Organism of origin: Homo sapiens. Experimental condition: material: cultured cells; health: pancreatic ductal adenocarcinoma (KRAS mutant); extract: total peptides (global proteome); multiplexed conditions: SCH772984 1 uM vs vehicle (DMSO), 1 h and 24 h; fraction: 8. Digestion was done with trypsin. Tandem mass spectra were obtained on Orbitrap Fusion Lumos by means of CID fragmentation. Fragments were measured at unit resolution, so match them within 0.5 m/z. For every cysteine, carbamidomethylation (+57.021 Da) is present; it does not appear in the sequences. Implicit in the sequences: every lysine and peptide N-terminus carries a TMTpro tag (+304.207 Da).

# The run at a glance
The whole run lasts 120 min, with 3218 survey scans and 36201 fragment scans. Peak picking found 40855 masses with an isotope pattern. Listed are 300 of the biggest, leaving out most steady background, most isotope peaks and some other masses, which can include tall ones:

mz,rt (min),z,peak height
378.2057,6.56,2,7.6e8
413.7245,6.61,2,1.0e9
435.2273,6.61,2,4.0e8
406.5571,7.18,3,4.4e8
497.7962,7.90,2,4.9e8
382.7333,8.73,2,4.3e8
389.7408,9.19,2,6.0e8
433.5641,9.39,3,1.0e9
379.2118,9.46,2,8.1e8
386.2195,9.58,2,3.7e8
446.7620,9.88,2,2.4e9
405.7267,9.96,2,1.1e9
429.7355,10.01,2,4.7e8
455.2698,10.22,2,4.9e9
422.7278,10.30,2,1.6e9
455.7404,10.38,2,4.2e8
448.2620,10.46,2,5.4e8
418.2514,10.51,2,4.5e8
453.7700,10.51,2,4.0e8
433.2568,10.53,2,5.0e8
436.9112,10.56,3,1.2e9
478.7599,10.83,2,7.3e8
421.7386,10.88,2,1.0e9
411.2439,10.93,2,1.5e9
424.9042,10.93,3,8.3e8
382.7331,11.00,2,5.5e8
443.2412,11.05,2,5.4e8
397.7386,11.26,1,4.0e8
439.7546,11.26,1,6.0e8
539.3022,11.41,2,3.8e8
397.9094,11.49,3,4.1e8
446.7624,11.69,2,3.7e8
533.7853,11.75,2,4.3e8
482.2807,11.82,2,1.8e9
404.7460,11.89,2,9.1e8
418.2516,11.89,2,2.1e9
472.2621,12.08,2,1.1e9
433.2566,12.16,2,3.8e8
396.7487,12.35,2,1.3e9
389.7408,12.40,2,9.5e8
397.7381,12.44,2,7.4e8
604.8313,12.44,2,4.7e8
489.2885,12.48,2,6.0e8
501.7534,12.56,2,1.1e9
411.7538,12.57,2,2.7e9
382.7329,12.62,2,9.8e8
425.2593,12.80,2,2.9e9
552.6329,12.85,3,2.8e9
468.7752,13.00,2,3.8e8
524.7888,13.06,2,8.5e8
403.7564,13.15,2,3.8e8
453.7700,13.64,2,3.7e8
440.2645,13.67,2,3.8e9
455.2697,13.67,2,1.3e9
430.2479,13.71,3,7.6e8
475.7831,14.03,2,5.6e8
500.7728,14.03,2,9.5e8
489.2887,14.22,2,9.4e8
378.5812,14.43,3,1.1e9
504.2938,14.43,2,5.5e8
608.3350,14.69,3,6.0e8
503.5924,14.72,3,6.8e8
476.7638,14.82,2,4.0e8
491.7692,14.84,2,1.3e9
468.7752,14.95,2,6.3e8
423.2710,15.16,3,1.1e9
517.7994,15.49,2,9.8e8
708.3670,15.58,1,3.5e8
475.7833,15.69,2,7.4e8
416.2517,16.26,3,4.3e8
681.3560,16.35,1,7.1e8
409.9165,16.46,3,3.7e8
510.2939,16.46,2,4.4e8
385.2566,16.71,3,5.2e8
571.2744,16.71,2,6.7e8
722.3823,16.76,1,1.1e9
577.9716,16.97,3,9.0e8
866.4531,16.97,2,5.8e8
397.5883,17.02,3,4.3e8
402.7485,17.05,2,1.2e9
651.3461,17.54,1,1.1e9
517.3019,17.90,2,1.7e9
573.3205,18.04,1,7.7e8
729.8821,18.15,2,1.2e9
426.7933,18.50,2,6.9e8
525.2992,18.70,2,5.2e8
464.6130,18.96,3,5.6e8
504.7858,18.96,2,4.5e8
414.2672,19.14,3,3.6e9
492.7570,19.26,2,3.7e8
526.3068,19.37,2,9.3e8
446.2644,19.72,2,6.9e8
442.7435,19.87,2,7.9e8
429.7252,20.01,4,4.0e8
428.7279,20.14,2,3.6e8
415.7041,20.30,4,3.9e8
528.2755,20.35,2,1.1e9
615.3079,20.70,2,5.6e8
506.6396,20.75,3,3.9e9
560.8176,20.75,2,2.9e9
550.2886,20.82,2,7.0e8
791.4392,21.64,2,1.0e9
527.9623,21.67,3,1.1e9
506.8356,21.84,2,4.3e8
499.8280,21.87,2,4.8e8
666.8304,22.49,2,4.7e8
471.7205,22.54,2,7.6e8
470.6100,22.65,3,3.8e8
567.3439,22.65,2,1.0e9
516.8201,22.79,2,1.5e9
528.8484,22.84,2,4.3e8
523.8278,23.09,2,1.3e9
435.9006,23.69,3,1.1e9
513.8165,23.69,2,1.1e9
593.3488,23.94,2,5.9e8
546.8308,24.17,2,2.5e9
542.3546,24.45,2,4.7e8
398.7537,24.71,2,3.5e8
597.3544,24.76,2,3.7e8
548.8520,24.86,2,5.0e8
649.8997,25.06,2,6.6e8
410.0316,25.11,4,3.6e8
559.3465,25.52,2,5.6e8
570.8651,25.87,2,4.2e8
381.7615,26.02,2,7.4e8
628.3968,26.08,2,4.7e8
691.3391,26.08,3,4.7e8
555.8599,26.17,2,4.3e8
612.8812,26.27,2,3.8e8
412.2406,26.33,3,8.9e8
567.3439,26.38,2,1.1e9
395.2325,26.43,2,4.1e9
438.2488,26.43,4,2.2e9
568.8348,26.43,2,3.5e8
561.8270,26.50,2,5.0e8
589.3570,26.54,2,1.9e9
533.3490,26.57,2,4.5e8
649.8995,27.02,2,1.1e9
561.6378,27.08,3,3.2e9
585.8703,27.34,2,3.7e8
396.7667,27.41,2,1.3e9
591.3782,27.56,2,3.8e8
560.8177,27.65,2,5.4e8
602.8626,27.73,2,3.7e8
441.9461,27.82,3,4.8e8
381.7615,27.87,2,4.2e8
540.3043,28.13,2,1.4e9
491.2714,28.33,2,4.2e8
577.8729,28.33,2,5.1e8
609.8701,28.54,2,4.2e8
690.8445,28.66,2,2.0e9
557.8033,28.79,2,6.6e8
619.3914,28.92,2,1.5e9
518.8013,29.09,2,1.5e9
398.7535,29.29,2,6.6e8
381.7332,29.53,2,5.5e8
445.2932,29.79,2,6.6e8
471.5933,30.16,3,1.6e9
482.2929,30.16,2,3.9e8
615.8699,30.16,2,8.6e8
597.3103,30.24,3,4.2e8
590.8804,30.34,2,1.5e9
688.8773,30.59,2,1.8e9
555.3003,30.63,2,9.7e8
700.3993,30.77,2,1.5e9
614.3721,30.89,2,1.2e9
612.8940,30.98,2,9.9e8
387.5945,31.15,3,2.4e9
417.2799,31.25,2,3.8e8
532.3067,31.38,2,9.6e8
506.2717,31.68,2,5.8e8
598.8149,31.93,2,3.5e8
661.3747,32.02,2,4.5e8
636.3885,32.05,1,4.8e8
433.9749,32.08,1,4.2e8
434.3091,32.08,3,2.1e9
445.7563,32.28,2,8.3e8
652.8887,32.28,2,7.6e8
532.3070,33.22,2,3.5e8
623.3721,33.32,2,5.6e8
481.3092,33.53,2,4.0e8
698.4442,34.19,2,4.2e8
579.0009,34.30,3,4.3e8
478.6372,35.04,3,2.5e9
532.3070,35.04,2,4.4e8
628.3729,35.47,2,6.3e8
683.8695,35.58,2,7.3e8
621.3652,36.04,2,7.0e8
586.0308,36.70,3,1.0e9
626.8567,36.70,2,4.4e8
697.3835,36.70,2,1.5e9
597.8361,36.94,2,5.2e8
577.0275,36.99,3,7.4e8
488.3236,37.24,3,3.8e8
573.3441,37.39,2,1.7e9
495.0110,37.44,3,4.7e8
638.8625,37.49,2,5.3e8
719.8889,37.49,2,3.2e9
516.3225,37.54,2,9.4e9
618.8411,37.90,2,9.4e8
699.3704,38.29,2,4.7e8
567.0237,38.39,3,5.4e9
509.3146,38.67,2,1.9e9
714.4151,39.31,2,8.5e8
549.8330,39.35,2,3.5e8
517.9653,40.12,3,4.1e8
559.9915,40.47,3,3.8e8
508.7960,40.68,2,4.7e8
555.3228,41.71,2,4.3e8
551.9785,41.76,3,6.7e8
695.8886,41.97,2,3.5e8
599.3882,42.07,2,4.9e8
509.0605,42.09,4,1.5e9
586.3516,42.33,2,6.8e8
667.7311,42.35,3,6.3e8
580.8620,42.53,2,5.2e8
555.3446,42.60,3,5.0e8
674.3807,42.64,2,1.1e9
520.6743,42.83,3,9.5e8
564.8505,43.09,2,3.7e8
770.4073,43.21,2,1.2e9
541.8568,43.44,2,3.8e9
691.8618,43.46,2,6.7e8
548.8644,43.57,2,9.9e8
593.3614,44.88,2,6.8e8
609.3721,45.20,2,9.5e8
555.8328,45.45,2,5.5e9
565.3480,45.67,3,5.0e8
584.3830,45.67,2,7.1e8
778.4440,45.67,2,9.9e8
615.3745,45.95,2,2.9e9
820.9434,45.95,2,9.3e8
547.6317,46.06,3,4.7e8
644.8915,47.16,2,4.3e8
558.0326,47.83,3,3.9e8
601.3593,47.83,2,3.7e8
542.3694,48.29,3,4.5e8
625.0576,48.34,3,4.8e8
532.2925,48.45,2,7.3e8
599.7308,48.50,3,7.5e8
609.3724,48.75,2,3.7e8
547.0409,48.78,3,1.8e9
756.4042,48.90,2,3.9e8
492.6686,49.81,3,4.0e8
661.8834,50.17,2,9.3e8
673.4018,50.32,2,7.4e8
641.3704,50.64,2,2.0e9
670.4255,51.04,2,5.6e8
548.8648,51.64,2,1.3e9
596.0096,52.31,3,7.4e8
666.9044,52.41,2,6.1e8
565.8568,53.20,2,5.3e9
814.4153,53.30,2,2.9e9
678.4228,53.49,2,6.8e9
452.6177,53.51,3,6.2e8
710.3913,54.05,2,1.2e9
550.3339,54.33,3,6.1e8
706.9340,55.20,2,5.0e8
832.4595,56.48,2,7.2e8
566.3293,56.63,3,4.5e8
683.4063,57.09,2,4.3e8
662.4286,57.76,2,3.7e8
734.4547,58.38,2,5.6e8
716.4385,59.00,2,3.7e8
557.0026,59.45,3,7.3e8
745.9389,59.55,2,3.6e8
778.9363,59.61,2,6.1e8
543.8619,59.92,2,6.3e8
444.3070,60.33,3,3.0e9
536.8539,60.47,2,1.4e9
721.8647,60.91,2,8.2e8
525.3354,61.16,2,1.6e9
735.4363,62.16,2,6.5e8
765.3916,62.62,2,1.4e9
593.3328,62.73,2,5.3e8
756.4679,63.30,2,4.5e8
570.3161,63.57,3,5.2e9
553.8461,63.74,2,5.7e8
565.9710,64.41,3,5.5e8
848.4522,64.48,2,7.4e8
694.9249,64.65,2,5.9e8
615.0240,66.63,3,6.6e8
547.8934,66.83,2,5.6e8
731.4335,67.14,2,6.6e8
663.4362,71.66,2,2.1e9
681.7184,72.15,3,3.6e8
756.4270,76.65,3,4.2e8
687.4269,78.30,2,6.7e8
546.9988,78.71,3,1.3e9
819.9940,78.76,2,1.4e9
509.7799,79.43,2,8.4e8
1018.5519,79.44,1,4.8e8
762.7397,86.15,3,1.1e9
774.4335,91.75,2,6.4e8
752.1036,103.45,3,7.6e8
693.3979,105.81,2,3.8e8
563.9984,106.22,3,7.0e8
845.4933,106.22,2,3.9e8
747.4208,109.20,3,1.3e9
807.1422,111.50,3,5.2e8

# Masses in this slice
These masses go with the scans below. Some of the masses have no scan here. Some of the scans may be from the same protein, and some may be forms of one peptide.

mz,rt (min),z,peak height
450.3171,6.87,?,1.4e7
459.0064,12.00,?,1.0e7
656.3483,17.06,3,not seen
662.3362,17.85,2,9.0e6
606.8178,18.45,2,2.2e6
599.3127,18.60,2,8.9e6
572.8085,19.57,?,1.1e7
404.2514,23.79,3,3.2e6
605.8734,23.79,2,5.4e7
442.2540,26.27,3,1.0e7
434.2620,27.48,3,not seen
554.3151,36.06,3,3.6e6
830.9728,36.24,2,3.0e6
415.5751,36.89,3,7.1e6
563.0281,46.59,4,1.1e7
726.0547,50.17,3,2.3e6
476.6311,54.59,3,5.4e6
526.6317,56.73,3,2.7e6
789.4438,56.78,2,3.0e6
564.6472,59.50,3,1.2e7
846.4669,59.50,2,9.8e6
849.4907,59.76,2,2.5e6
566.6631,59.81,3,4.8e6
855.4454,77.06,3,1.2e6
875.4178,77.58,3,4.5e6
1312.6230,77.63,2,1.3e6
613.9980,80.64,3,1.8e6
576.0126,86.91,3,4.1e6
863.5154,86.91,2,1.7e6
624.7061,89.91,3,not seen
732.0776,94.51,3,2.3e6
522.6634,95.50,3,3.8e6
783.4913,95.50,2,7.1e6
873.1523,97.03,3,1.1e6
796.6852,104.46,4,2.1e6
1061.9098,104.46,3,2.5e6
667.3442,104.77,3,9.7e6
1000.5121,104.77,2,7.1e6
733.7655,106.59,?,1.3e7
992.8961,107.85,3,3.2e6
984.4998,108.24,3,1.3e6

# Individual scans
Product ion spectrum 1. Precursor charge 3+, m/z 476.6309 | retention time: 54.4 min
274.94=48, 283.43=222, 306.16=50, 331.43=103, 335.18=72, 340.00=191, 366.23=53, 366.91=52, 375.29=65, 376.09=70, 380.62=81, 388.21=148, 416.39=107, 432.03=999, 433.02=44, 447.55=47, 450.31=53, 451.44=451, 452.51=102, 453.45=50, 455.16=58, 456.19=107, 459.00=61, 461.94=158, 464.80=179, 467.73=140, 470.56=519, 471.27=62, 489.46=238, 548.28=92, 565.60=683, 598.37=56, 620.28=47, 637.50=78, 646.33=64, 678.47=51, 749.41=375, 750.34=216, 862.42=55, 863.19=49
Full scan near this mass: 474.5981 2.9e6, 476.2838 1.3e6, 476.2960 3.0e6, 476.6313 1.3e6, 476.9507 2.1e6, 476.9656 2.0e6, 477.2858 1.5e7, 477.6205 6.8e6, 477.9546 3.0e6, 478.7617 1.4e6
Best candidate: M[Oxidation]LIALDK
Posterior probability: 99%
Peaks accounted for: y1 at 451.44, b2 at 565.60, b3 at 678.47, b4 at 749.41, b4++ at 375.29, b5++ at 432.03, y1 M+1 at 452.51, b4 M+1 at 750.34

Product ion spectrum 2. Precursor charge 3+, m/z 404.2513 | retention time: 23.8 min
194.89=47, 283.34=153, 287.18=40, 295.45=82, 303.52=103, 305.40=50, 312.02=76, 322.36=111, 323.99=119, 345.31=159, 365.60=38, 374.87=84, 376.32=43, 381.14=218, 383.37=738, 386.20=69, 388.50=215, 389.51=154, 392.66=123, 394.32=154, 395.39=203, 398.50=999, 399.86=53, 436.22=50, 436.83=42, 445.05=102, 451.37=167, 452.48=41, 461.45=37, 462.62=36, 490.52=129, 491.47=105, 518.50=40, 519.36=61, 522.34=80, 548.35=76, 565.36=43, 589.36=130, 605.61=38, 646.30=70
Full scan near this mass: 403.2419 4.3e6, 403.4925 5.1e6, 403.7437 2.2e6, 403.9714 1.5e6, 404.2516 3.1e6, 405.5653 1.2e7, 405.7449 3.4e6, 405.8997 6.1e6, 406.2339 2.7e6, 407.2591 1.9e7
Best candidate: VGGAGNK
Posterior probability: 95%
Peaks accounted for: y1 at 451.37, y2 at 565.36, y2++ at 283.34, b2 at 461.45, b3 at 518.50, b4 at 589.36, b4++ at 295.45, b5 at 646.30, b5++ at 323.99, b6++ at 381.14, y2-NH3 at 548.35, prec-H2O+++ at 398.50, y1 M+1 at 452.48

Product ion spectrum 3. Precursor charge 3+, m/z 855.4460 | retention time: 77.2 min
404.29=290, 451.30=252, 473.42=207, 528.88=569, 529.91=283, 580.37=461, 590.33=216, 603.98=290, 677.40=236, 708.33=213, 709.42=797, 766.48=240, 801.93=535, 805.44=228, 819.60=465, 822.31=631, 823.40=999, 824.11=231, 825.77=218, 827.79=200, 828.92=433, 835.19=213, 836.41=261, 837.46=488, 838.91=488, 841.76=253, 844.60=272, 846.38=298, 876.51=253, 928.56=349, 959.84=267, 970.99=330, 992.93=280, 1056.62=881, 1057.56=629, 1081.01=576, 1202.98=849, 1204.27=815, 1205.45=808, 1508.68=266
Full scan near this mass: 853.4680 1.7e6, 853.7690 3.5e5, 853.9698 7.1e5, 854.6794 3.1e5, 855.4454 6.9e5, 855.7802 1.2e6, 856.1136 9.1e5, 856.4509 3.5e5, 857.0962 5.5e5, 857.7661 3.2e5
Best candidate: VWSQACLGACAPHLEEK
Posterior probability: 99%
Peaks accounted for: y1 at 451.30, y2 at 580.37, y3 at 709.42, y4 at 822.31, y6 at 1056.62, y6++ at 528.88, y10++ at 708.33, y16++ at 1081.01, b1 at 404.29, b2 at 590.33, b3 at 677.40, b4 at 805.44, b5 at 876.51, b8++ at 603.98, b11 at 1508.68, b14++ at 928.56, b15++ at 992.93, y12-NH3++ or y12-H2O++ at 836.41

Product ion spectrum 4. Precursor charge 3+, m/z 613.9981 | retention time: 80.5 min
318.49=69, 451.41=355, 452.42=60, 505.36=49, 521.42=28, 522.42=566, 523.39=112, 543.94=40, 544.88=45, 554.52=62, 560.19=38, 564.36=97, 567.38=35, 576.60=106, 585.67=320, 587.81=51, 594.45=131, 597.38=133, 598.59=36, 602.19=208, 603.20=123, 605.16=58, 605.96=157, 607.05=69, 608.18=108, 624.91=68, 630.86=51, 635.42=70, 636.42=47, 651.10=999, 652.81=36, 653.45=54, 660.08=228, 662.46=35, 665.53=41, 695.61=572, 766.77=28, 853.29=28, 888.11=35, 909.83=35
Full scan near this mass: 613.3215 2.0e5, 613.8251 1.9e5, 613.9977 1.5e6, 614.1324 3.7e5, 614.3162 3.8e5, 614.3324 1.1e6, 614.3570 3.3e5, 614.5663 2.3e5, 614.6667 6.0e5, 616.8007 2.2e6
Best candidate: FEEFQTTMAK
Posterior probability: 90%
Peaks accounted for: y1 at 451.41, y2 at 522.42, y3 at 653.45, b6++ at 543.94, b7++ at 594.45, b8++ at 660.08, b9++ at 695.61, y2-NH3 at 505.36, y3-H2O at 635.42, b7-H2O++ at 585.67, b8-H2O++ at 651.10, prec-H2O+++ at 608.18, y2 M+1 at 523.39

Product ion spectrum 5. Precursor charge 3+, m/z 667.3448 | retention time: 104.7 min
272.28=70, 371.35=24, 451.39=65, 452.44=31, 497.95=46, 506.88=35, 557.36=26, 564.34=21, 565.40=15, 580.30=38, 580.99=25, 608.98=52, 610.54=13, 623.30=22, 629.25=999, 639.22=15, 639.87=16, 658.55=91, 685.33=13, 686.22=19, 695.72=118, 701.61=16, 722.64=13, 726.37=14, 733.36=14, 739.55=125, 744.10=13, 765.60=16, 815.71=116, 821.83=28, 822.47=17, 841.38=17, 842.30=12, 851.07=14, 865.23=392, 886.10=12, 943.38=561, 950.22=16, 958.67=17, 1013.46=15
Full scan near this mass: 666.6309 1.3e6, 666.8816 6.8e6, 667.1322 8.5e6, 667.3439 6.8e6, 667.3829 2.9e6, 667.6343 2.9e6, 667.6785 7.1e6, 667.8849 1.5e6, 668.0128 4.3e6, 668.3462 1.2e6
Best candidate: NTDETFFGVQWVRP
Posterior probability: 99%
Peaks accounted for: y2 at 272.28, y3 at 371.35, y4 at 557.36, b6++ at 506.88, b7++ at 580.30, b8++ at 608.98, b9++ at 658.55, b11++ at 815.71, b12++ at 865.23, b13++ at 943.38

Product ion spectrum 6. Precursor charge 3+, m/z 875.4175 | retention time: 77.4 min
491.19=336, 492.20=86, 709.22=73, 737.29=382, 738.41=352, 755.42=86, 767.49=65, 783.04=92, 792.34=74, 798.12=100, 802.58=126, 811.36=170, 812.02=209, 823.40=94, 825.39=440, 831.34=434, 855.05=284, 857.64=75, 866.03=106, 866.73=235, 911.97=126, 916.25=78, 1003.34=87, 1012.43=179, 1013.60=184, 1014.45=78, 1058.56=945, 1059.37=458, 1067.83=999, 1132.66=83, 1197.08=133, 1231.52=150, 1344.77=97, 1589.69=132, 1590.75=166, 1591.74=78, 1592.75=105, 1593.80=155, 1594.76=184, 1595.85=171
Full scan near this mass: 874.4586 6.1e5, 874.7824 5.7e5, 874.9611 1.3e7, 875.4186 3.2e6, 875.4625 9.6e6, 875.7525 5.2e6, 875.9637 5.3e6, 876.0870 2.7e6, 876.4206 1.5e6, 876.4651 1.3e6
Best candidate: LYQGGPGGGSGGGGSGASGGPTIEEVD
Posterior probability: 90%
Peaks accounted for: y4 at 491.19, y9 at 916.25, y10 at 1003.34, y19 at 1590.75, b3 at 709.22, b5 at 823.40, b17++ at 811.36, b18++ at 855.05, b20++ at 911.97, b23++ at 1067.83, b23-H2O++ at 1058.56, y7 or b17-H2O++ at 802.58, y4 M+1 at 492.20, y19 M+1 at 1591.74

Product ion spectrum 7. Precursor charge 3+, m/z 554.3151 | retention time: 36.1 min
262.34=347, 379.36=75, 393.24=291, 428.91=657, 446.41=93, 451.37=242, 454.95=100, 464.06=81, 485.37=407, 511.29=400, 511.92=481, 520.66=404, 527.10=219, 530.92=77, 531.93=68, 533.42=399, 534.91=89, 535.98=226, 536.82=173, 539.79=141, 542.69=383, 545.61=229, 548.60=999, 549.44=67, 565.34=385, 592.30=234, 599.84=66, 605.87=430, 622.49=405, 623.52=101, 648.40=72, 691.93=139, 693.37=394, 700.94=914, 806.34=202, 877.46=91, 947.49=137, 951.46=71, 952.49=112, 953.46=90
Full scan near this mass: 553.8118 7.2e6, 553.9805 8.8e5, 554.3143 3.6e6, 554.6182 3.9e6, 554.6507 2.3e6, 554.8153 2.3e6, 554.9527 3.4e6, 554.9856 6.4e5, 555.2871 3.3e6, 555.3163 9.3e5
Best candidate: VSSSSSSLGNK
Posterior probability: 99%
Peaks accounted for: y1 at 451.37, y2 at 565.34, y3 at 622.49, y8++ at 542.69, b7++ at 464.06, b8++ at 520.66, b10++ at 605.87, y6-H2O++ at 446.41, b4-NH3 at 648.40, b7-H2O++ at 454.95, b8-H2O++ at 511.29, b9-H2O++ at 539.79, prec-H2O+++ at 548.60, y3 M+1 at 623.52

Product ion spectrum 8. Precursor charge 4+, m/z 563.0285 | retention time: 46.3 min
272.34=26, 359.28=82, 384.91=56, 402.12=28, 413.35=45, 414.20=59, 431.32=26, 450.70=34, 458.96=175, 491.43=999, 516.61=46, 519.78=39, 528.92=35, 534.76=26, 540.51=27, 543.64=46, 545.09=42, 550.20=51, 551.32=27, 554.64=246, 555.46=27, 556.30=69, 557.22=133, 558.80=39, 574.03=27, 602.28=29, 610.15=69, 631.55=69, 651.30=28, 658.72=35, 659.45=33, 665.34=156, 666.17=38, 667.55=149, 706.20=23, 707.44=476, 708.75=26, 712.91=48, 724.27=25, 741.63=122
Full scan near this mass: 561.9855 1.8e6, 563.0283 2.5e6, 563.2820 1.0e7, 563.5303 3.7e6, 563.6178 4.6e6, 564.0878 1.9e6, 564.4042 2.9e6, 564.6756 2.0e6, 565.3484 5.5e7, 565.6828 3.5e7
Best candidate: VLNHGYDDDNHDYIVR
Posterior probability: 99%
Peaks accounted for: y4 at 550.20, y5 at 665.34, y7++ at 458.96, y11++ at 712.91, y12++ at 741.63, b9++ at 667.55, y5 M+1 at 666.17

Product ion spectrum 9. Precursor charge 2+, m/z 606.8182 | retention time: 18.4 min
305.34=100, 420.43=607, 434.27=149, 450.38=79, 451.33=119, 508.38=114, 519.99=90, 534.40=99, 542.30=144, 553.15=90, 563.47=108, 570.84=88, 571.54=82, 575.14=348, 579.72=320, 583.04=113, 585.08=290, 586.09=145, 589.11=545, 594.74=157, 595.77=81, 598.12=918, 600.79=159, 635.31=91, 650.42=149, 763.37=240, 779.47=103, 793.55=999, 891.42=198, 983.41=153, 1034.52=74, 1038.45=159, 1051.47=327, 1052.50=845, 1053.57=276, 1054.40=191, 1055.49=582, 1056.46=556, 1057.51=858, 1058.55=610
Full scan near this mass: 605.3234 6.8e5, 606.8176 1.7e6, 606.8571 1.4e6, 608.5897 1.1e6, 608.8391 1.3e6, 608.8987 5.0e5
Best candidate: DNTQQFR
Posterior probability: 98%
Peaks accounted for: y3 at 450.38, y6 at 793.55, b1 at 420.43, b2 at 534.40, b3 at 635.31, b4 at 763.37, b5 at 891.42, b6 at 1038.45, prec-H2O++ at 598.12

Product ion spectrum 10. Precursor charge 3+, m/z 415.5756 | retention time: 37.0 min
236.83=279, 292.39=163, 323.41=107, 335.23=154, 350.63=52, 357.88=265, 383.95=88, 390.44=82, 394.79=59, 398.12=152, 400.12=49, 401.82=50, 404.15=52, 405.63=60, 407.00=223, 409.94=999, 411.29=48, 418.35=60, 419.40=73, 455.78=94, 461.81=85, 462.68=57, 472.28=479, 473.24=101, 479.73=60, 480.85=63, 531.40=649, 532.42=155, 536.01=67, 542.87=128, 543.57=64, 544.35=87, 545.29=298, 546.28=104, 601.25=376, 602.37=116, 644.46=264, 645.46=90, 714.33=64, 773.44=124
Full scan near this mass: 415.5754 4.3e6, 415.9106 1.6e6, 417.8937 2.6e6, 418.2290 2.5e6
Best candidate: LLLEHCR
Posterior probability: 50%
Runners-up: ILLEHCR (50%)
Peaks accounted for (first sequence): y2 at 335.23, y3 at 472.28, y3++ at 236.83, y4 at 601.25, y5 at 714.33, y5++ at 357.88, b1 at 418.35, b2 at 531.40, b3 at 644.46, b4 at 773.44, b5++ at 455.78, b6++ at 536.01, prec-H2O+++ at 409.94, y3 M+1 at 473.24, b2 M+1 at 532.42, y4 M+1 at 602.37, b3 M+1 at 645.46

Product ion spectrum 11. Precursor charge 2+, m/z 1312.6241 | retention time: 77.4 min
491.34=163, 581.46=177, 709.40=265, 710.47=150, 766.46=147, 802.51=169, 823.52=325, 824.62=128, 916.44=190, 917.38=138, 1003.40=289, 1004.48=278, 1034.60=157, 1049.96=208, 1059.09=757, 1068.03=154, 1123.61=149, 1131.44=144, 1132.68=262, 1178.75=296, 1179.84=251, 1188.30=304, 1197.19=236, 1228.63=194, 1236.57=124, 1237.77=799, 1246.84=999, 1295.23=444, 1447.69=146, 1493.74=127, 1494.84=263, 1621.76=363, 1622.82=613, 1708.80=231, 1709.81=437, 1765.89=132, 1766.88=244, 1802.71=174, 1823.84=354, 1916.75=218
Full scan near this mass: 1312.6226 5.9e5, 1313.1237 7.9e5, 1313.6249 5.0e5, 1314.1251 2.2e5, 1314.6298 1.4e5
Same neutral mass as scan 6, in a different charge state and at about the same time. Recurring here: scan 6's b3, b5, y4, y9 and y10.
Best candidate: LYQGGPGGGSGGGGSGASGGPTIEEVD
Posterior probability: 90%
Peaks accounted for: y4 at 491.34, y7 at 802.51, y9 at 916.44, y10 at 1003.40, y12 at 1131.44, b2 at 581.46, b3 at 709.40, b4 at 766.46, b5 at 823.52, b8 at 1034.60, b10 at 1178.75, b15 at 1493.74, b17 at 1621.76, b18 at 1708.80, b19 at 1765.89, b3 M+1 at 710.47, b5 M+1 at 824.62, y9 M+1 at 917.38, b10 M+1 at 1179.84

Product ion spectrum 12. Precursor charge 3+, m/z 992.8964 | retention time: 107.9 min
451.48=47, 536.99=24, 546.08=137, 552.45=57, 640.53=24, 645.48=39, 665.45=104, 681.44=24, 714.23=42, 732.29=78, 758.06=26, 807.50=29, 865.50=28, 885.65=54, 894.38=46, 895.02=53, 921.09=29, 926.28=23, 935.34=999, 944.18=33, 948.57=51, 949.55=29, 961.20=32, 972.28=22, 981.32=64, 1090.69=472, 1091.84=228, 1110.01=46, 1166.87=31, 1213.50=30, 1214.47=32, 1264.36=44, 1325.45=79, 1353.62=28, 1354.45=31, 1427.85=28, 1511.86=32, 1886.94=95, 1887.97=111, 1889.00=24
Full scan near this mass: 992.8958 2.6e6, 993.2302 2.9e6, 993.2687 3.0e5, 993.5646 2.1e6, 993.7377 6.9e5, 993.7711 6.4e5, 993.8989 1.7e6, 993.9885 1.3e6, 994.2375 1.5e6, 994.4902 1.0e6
Best candidate: SLNLPAAIEDVSGDTVPQSILTK
Posterior probability: 90%
Peaks accounted for: y1 at 451.48, y2 at 552.45, y3 at 665.45, y5 at 865.50, y7 at 1090.69, y7++ at 546.08, b11 at 1427.85, b12++ at 758.06, b15++ at 894.38, b16 at 1886.94, b16++ at 944.18, b15-H2O++ at 885.65, b16-H2O++ at 935.34, y7 M+1 at 1091.84, b16 M+1 at 1887.97

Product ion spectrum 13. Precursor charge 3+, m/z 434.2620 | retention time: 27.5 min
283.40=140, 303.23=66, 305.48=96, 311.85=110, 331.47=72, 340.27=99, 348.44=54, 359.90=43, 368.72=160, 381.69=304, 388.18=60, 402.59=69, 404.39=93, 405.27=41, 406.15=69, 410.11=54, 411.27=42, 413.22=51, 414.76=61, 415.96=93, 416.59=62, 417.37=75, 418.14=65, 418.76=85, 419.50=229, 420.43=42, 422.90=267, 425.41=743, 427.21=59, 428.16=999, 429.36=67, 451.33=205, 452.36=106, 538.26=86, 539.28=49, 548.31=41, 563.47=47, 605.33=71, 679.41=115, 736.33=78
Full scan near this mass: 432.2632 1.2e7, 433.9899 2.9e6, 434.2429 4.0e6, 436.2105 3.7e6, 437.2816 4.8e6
Against scan 7, this peptide measures about 360.16 Da lighter. Recurring here: scan 7's y1. Moved by the same mass, divided by the ion's charge: that scan's b8++ to 340.27 (b4++ here), b10++ to 425.41 (b6++ here).
Best candidate: SSSLGNK
Posterior probability: 99%
Peaks accounted for: y1 at 451.33, y2++ at 283.40, y3++ at 311.85, b4 at 679.41, b4++ at 340.27, b5 at 736.33, b6++ at 425.41, y3-NH3 at 605.33, a3 at 538.26, b5++ or y4++ at 368.72, prec-H2O+++ at 428.16

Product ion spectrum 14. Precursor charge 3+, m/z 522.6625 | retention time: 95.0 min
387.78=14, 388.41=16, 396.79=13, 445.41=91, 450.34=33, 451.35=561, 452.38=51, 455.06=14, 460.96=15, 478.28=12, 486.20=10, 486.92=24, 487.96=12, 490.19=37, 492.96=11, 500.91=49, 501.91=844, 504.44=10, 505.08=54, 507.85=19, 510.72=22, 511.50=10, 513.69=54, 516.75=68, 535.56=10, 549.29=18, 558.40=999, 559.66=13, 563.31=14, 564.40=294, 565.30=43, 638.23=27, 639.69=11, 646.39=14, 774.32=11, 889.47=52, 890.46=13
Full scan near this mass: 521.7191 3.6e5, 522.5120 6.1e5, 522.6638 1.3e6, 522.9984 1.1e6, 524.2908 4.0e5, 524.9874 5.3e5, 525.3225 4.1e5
Best candidate: ELVQDLLK
Posterior probability: 99%
Peaks accounted for: y1 at 451.35, y2 at 564.40, b5 at 889.47, b5++ at 445.41, b6++ at 501.91, b7++ at 558.40, prec-H2O+++ at 516.75, y1 M+1 at 452.38, y2 M+1 at 565.30, b5 M+1 at 890.46

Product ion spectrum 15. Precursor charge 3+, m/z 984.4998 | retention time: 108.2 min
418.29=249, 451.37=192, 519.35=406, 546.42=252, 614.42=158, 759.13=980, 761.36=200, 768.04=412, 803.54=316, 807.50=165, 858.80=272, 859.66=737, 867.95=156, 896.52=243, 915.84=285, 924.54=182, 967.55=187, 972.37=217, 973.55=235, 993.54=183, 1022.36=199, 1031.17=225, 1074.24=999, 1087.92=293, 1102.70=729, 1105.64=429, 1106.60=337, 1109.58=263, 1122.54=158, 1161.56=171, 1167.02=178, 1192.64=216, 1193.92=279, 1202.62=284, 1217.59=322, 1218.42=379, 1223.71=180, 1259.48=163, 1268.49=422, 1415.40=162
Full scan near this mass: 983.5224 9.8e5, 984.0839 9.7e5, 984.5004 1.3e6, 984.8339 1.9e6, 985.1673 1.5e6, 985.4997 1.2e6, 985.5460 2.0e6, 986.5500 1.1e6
Best candidate: QISTEEISPLENAIETMELTNER
Posterior probability: 90%
Peaks accounted for: y3 at 418.29, y4 at 519.35, y6 at 761.36, y8 at 993.54, y9 at 1122.54, y19++ at 1109.58, b2 at 546.42, b7 at 1105.64, b8 at 1192.64, b14++ at 915.84, y5-H2O at 614.42, b19++ or y10-H2O at 1217.59, b7 M+1 at 1106.60

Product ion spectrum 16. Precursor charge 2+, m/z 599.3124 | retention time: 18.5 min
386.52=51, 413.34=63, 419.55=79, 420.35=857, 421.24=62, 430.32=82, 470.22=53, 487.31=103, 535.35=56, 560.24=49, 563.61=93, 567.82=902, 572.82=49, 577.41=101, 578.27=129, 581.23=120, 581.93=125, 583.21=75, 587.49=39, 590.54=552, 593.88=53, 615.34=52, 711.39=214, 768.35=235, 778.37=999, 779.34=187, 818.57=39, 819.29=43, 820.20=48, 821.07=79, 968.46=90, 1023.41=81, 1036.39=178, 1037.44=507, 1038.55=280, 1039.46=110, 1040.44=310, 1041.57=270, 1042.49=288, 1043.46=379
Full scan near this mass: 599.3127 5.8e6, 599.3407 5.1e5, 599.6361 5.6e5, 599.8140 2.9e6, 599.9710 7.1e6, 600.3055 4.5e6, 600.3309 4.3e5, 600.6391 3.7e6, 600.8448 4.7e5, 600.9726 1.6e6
Best candidate: DYQGPGTR
Posterior probability: 99%
Peaks accounted for: y4 at 430.32, y5 at 487.31, y6 at 615.34, y7 at 778.37, b1 at 420.35, b2 at 583.21, b3 at 711.39, b4 at 768.35, b7 at 1023.41, y4-NH3 at 413.34, y5-NH3 at 470.22, prec-H2O++ at 590.54, b1 M+1 at 421.24, y7 M+1 at 779.34

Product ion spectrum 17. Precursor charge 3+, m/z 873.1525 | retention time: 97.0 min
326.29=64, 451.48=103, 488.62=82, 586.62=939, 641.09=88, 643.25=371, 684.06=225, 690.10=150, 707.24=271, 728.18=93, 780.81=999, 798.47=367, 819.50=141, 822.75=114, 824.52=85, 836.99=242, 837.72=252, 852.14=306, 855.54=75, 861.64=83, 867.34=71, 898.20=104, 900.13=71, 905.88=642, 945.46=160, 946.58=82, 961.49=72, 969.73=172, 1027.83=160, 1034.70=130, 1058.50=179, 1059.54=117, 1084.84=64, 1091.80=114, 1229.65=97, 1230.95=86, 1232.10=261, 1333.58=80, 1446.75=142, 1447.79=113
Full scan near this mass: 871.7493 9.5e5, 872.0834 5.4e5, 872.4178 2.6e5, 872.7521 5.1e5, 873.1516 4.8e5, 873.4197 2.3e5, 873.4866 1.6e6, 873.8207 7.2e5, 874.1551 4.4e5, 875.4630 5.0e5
Best candidate: no confident match

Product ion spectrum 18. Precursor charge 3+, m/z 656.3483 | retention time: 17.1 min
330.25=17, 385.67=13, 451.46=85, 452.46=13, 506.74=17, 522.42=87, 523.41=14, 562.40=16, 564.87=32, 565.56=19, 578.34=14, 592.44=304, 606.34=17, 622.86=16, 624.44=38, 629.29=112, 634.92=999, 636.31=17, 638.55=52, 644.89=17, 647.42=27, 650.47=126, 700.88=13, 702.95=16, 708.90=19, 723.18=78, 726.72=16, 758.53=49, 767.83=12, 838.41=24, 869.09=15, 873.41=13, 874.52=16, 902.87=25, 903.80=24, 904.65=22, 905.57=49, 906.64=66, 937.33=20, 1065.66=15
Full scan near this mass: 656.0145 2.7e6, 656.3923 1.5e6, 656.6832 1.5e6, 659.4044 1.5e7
Best candidate: QEM[Oxidation]EVQNQHAK with an M+1 precursor
Posterior probability: 99%
Peaks accounted for: y2 at 522.42, y7++ at 564.87, y8++ at 629.29, b4 at 838.41, b9++ at 723.18, y1 or y5++ at 451.46, prec-H2O+++ at 650.47, y2 M+1 at 523.41

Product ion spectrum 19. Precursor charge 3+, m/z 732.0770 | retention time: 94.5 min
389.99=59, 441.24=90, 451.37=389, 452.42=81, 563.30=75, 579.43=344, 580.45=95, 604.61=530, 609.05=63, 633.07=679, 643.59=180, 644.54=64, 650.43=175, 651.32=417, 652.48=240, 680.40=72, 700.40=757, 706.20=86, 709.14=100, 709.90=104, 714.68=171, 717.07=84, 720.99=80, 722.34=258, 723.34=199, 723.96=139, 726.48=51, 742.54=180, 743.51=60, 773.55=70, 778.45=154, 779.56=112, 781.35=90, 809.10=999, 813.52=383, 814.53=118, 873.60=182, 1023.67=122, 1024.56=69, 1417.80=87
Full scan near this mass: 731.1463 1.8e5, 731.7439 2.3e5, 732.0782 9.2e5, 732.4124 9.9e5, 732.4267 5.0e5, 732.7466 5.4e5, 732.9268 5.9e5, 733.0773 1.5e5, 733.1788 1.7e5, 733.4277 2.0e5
Best candidate: VLYTCFQSIQAQK
Posterior probability: 99%
Peaks accounted for: y1 at 451.37, y2 at 579.43, y3 at 650.43, y4 at 778.45, y4++ at 389.99, b3 at 680.40, b4 at 781.35, b7++ at 609.05, b9++ at 709.14, y5-H2O at 873.60, b8-H2O++ at 643.59, prec-H2O+++ at 726.48, y1 M+1 at 452.42, y2 M+1 at 580.45

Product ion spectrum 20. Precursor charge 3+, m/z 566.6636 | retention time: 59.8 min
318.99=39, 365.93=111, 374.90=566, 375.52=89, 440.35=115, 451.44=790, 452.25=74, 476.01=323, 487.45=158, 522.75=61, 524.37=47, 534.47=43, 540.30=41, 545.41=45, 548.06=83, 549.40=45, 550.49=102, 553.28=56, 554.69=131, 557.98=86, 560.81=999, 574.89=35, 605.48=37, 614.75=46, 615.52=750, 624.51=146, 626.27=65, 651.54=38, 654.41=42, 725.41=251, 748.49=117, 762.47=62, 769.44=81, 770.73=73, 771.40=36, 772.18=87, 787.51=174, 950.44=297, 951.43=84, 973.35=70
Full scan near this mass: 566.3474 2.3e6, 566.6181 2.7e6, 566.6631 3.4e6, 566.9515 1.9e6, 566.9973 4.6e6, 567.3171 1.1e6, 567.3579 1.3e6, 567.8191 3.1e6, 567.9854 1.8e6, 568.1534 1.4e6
Best candidate: MLSQDAPTVK
Posterior probability: 99%
Peaks accounted for: y1 at 451.44, y2 at 550.49, y3 at 651.54, y4 at 748.49, y4++ at 374.90, b2 at 549.40, b5++ at 440.35, b6 at 950.44, b6++ at 476.01, b7++ at 524.37, b8++ at 574.89, b9++ at 624.51, b9-H2O++ at 615.52, prec-H2O+++ at 560.81, y1 M+1 at 452.25, b6 M+1 at 951.43

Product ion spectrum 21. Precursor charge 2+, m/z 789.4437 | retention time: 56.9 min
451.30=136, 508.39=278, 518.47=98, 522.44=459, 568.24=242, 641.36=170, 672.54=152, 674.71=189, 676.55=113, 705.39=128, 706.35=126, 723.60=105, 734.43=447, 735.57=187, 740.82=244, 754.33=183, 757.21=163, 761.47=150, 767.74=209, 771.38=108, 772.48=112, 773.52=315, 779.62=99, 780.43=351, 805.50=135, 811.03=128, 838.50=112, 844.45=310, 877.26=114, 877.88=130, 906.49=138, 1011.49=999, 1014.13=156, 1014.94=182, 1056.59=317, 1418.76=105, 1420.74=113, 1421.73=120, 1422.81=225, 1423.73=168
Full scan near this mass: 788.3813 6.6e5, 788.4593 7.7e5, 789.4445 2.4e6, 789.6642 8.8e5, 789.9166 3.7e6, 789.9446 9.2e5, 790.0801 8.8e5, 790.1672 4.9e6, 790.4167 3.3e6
Best candidate: GFYTAPDAK
Posterior probability: 99%
Peaks accounted for: y1 at 451.30, y2 at 522.44, y4 at 734.43, y5 at 805.50, y6 at 906.49, b3 at 672.54, b4 at 773.52, b5 at 844.45, b7 at 1056.59, prec-H2O++ at 780.43, y4 M+1 at 735.57

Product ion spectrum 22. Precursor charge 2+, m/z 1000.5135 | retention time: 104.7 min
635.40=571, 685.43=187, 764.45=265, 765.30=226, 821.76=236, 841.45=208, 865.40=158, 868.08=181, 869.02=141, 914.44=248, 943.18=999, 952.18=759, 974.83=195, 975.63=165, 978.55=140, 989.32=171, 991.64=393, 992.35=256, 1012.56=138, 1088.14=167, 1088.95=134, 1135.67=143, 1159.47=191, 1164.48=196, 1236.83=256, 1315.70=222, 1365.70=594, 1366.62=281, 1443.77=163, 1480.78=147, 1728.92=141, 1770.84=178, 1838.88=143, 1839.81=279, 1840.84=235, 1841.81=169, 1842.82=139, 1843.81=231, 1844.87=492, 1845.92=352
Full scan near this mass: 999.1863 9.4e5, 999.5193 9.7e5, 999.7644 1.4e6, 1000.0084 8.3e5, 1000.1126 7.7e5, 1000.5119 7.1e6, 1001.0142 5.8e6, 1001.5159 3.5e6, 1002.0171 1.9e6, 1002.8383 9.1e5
Best candidate: NTDETFFGVQWVRP
Posterior probability: 99%
Peaks accounted for: y5 at 685.43, y7 at 841.45, y9 at 1135.67, y10 at 1236.83, y11 at 1365.70, y12 at 1480.78, b3 at 635.40, b4 at 764.45, b5 at 865.40, b6 at 1012.56, b7 at 1159.47, b9 at 1315.70, b10 at 1443.77, b12 at 1728.92, b13++ at 943.18, prec-H2O++ at 991.64, y11 M+1 at 1366.62

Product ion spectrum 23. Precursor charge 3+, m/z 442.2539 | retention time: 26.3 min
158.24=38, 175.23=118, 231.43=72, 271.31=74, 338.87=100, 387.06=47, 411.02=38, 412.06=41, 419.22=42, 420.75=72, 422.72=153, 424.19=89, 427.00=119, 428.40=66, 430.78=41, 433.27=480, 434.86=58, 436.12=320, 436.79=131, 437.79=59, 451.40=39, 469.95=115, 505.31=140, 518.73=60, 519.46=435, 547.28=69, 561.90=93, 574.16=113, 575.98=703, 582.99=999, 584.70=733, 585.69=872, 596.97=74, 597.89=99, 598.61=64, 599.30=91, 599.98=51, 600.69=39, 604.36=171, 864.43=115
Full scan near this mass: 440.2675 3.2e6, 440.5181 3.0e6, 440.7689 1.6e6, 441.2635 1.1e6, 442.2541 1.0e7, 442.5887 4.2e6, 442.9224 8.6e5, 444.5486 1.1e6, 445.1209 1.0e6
Best candidate: RPYGCVLR
Posterior probability: 99%
Peaks accounted for: y1 at 175.23, y4 at 547.28, y5 at 604.36, y7 at 864.43, b1++ at 231.43, b5++ at 469.95, b6++ at 519.46, b7++ at 575.98, y1-NH3 at 158.24

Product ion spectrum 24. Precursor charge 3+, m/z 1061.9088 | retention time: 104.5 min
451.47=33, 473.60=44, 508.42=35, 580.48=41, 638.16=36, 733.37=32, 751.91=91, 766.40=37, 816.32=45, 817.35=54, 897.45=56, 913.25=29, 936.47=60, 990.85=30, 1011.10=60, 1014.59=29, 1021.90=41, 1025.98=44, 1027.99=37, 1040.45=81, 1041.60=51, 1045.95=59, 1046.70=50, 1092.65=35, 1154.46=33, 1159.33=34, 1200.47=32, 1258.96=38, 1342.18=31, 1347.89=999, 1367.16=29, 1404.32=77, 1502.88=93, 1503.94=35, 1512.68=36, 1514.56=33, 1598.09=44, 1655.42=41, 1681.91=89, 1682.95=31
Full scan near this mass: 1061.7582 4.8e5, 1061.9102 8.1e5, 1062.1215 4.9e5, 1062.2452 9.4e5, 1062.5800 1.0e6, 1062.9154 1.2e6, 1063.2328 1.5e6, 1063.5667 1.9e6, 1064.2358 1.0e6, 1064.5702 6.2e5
Best candidate: SQTQTLESLEFIPQHVGAFSVEK
Posterior probability: 90%
Peaks accounted for: y1 at 451.47, y2 at 580.48, y4 at 766.40, y11 at 1502.88, y11++ at 751.91, b7 at 1092.65, b12 at 1681.91, b22++ at 1367.16, y11 M+1 at 1503.94, b12 M+1 at 1682.95

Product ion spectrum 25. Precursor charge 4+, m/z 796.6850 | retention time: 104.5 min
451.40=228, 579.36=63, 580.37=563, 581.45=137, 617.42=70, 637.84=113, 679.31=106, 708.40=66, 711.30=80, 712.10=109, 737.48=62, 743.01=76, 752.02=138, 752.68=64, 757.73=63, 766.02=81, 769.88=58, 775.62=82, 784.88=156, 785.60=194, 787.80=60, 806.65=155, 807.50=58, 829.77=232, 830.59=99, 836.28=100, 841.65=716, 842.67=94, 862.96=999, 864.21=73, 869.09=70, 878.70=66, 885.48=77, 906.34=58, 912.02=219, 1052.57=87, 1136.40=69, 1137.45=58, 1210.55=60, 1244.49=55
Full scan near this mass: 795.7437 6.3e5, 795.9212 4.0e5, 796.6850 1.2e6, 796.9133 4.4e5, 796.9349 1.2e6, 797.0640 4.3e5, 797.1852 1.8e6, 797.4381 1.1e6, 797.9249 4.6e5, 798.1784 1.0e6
Same neutral mass as scan 24, in a different charge state and at about the same time. Recurring here: scan 24's y1, y2 and y11++.
Best candidate: SQTQTLESLEFIPQHVGAFSVEK
Posterior probability: 90%
Peaks accounted for: y1 at 451.40, y2 at 580.37, y3 at 679.31, y11++ at 752.02, b11++ at 784.88, b12++ at 841.65, b18++ at 1136.40, y11-H2O++ at 743.01, y2 M+1 at 581.45

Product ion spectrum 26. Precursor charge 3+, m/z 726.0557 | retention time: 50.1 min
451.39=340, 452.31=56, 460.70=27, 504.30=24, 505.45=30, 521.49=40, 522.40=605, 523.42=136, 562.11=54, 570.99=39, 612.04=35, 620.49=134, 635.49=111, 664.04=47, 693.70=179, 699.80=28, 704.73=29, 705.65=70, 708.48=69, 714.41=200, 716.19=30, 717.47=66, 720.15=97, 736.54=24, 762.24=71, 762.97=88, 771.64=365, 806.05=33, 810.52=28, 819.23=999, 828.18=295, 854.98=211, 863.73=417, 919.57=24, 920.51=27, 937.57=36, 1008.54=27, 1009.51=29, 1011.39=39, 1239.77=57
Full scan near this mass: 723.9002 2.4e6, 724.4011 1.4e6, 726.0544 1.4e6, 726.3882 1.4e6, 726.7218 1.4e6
Best candidate: TSSNNNSMVSNTLAK
Posterior probability: 90%
Peaks accounted for: y1 at 451.39, y2 at 522.40, y3 at 635.49, y4 at 736.54, y6 at 937.57, b7 at 1009.51, b8++ at 570.99, b9 at 1239.77, b9++ at 620.49, b10++ at 664.04, b12++ at 771.64, b13++ at 828.18, b14++ at 863.73, y2-H2O at 504.30, y6-H2O at 919.57, y6-NH3 at 920.51, b13-H2O++ at 819.23, prec-H2O+++ at 720.15, y1 M+1 at 452.31, y2 M+1 at 523.42

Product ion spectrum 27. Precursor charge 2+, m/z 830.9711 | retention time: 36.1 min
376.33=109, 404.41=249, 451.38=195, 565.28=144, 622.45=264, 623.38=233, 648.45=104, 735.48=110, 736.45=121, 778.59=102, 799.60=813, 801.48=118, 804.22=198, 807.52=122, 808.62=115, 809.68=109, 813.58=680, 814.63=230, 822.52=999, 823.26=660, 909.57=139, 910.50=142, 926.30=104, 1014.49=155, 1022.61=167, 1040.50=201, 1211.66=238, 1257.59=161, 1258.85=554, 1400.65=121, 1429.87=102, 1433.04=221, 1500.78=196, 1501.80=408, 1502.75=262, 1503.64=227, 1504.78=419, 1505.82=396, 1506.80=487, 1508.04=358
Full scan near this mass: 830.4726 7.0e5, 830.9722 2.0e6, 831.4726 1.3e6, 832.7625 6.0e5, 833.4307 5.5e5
Same neutral mass as scan 7, at another charge and at about the same time. Recurring here: scan 7's y1, y2 and y3.
Best candidate: VSSSSSSLGNK
Posterior probability: 99%
Peaks accounted for: y1 at 451.38, y2 at 565.28, y3 at 622.45, y4 at 735.48, y5 at 822.52, y6 at 909.57, y10 at 1257.59, b1 at 404.41, b4-NH3 at 648.45, a1 at 376.33

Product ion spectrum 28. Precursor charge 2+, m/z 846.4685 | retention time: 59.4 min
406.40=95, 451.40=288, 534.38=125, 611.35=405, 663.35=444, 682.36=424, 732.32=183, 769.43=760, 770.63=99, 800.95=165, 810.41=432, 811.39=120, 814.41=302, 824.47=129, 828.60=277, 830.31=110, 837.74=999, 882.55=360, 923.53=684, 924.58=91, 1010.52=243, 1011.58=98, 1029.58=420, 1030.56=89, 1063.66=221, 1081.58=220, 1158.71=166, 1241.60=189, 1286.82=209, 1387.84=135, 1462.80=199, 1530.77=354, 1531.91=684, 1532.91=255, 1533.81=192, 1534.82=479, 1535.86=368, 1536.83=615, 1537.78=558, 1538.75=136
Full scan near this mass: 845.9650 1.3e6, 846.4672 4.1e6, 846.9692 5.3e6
Best candidate: TQEFLSACK
Posterior probability: 99%
Peaks accounted for: y1 at 451.40, y2 at 611.35, y3 at 682.36, y4 at 769.43, y5 at 882.55, y6 at 1029.58, y7 at 1158.71, y8 at 1286.82, b1 at 406.40, b2 at 534.38, b3 at 663.35, b4 at 810.41, b5 at 923.53, b6 at 1010.52, b7 at 1081.58, b8 at 1241.60, b7-H2O at 1063.66, prec-H2O++ at 837.74, y4 M+1 at 770.63, b4 M+1 at 811.39, b5 M+1 at 924.58, y6 M+1 at 1030.56

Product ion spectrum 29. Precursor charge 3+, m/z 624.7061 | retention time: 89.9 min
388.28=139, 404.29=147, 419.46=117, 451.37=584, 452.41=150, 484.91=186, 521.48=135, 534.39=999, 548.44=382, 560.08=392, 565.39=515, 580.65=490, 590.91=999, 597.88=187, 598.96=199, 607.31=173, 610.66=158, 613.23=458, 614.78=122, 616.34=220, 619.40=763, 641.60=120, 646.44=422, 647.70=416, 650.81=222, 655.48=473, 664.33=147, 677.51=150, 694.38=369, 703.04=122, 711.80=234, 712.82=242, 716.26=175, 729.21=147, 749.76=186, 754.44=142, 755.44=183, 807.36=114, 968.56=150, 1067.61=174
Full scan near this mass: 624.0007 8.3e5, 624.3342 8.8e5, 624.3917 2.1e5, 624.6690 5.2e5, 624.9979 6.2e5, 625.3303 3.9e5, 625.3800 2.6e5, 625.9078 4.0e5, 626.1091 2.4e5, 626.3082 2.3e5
Best candidate: TRTLQTLSSEK
Posterior probability: 90%
Peaks accounted for: y1 at 451.37, y2 at 580.65, y4 at 754.44, y6 at 968.56, y6++ at 484.91, b7++ at 560.08, b10++ at 711.80, a2 at 534.39, y1 M+1 at 452.41

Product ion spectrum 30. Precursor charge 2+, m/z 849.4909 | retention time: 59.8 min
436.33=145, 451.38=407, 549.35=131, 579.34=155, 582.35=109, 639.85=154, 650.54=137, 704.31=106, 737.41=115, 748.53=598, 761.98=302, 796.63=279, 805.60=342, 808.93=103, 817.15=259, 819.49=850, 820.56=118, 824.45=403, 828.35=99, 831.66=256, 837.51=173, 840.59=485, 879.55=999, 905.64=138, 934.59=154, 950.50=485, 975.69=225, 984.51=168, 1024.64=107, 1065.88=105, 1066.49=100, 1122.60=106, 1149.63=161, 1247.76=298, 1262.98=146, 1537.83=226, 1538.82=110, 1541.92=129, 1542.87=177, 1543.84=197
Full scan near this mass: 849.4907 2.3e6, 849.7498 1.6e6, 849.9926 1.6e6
The same neutral mass as scan 20, in a different charge state and at about the same time. Recurring here: scan 20's b2, b6, y1 and y4.
Best candidate: MLSQDAPTVK
Posterior probability: 99%
Peaks accounted for: y1 at 451.38, y4 at 748.53, y5 at 819.49, y6 at 934.59, y8 at 1149.63, b1 at 436.33, b2 at 549.35, b5 at 879.55, b6 at 950.50, b9 at 1247.76, prec-H2O++ at 840.59, y5 M+1 at 820.56

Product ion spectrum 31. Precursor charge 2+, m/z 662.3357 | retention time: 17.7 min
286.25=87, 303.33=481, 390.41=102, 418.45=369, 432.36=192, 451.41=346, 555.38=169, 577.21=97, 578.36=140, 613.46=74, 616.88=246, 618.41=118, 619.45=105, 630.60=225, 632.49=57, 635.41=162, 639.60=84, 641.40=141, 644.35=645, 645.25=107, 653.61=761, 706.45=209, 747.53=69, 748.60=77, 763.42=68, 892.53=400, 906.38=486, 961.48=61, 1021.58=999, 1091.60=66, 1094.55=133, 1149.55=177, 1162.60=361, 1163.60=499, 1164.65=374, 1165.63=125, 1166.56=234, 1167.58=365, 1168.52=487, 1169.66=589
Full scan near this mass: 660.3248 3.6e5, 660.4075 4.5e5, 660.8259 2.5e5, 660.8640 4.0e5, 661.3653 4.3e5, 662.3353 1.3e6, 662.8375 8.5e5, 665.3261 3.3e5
Best candidate: ICQGEEQR
Posterior probability: 99%
Peaks accounted for: y2 at 303.33, y3 at 432.36, y5 at 618.41, y7 at 906.38, b1 at 418.45, b2 at 578.36, b3 at 706.45, b4 at 763.42, b5 at 892.53, b6 at 1021.58, b7 at 1149.55, y2-NH3 at 286.25, a1 at 390.41, prec-H2O++ at 653.61

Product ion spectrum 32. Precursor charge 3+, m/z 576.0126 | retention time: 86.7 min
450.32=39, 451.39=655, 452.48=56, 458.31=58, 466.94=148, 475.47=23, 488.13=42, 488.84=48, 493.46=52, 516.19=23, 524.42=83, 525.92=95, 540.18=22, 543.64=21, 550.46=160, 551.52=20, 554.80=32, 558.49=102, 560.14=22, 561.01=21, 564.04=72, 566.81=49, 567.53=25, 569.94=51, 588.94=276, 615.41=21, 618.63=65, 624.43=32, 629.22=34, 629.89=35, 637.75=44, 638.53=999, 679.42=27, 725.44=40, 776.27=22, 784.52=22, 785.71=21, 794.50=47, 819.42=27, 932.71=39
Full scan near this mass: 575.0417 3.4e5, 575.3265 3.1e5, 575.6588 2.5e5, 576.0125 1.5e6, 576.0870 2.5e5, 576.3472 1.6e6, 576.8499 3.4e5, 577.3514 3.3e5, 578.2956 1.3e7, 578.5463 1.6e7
Best candidate: SLLSNLDEVK
Posterior probability: 99%
Peaks accounted for: y1 at 451.39, y2 at 550.46, y3 at 679.42, y4 at 794.50, b6 at 932.71, b6++ at 466.94, b7++ at 524.42, b8++ at 588.94, b9++ at 638.53, y1 M+1 at 452.48, y2 M+1 at 551.52

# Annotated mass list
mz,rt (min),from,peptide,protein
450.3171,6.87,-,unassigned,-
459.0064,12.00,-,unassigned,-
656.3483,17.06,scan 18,QEM[Oxidation]EVQNQHAK with an M+1 precursor,NBN
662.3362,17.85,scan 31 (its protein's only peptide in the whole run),ICQGEEQR,MICA (rests on one peptide)
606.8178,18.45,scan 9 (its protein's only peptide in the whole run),DNTQQFR,NPAT (rests on one peptide)
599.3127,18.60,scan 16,DYQGPGTR,DYRK1B
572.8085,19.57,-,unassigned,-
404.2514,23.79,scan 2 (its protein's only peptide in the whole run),VGGAGNK,BPNT1 (rests on one peptide)
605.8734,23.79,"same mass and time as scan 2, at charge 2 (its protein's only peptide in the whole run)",VGGAGNK,BPNT1 (rests on one peptide)
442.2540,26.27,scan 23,RPYGCVLR,CD70
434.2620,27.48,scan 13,SSSLGNK,ZC2HC1A (or a close relative)
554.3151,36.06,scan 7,VSSSSSSLGNK,ZC2HC1A
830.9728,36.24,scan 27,VSSSSSSLGNK,ZC2HC1A
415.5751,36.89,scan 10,LLLEHCR (I or L uncertain),DOCK5 (or a close relative)
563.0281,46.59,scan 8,VLNHGYDDDNHDYIVR,DYRK1B
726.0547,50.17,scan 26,TSSNNNSMVSNTLAK,NBN
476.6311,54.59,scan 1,M[Oxidation]LIALDK,KRIT1
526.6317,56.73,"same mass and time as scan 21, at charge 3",GFYTAPDAK,KRIT1
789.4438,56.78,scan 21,GFYTAPDAK,KRIT1
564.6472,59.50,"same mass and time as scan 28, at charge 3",TQEFLSACK,STX5
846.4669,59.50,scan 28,TQEFLSACK,STX5
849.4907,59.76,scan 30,MLSQDAPTVK,NBN
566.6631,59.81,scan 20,MLSQDAPTVK,NBN
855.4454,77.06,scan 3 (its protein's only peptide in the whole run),VWSQACLGACAPHLEEK,XYLB (rests on one peptide)
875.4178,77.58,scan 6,LYQGGPGGGSGGGGSGASGGPTIEEVD,HSPA2
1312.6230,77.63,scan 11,LYQGGPGGGSGGGGSGASGGPTIEEVD,HSPA2
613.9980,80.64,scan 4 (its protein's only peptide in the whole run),FEEFQTTMAK,TXLNG (rests on one peptide)
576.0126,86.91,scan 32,SLLSNLDEVK,PDCD6IP
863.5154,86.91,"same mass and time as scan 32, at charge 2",SLLSNLDEVK,PDCD6IP
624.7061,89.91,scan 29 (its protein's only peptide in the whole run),TRTLQTLSSEK,DCLK1 (rests on one peptide)
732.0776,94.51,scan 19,VLYTCFQSIQAQK,BRCC3
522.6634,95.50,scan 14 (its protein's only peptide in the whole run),ELVQDLLK,SEC24A (rests on one peptide)
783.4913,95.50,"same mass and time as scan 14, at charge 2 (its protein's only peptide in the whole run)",ELVQDLLK,SEC24A (rests on one peptide)
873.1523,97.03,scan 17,unassigned,-
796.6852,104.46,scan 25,SQTQTLESLEFIPQHVGAFSVEK,ALS2
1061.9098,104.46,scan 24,SQTQTLESLEFIPQHVGAFSVEK,ALS2
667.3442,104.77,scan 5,NTDETFFGVQWVRP,CD70
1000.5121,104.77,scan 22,NTDETFFGVQWVRP,CD70
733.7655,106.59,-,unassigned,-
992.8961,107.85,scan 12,SLNLPAAIEDVSGDTVPQSILTK,PDCD6IP
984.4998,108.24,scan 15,QISTEEISPLENAIETMELTNER,DOCK5

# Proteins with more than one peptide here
- Scans 1 and 21: 2 peptides of Krev interaction trapped protein 1 (KRIT1, O00522). These scans cover residues 156-162 and 542-550 of its 736 residues.
- Scans 5, 22 and 23: 2 peptides of CD70 antigen (CD70, P32970). These scans cover residues 13-20 and 180-193 of its 193 residues.
- Scans 7, 13 and 27: 2 peptides of Zinc finger C2HC domain-containing protein 1A (ZC2HC1A, Q96GY0). These scans cover residues 208-218 of its 325 residues. 1 of the peptides could also come from a close relative.
- Scans 8 and 16: 2 peptides of Dual specificity tyrosine-phosphorylation-regulated kinase 1B (DYRK1B, Q9Y463). These scans cover residues 87-102 and 366-373 of its 629 residues.
- Scans 10 and 15: 2 peptides of Dedicator of cytokinesis protein 5 (DOCK5, Q9H7D0). These scans cover residues 1175-1181 and 1506-1528 of its 1870 residues. 1 of the peptides could also come from a close relative.
- Scans 12 and 32: 2 peptides of Programmed cell death 6-interacting protein (PDCD6IP, Q8WUM4). These scans cover residues 398-420 and 554-563 of its 868 residues.
- Scans 18, 20, 26 and 30: 3 peptides of Nibrin (NBN, O60934). These scans cover residues 395-404, 409-423 and 725-735 of its 754 residues.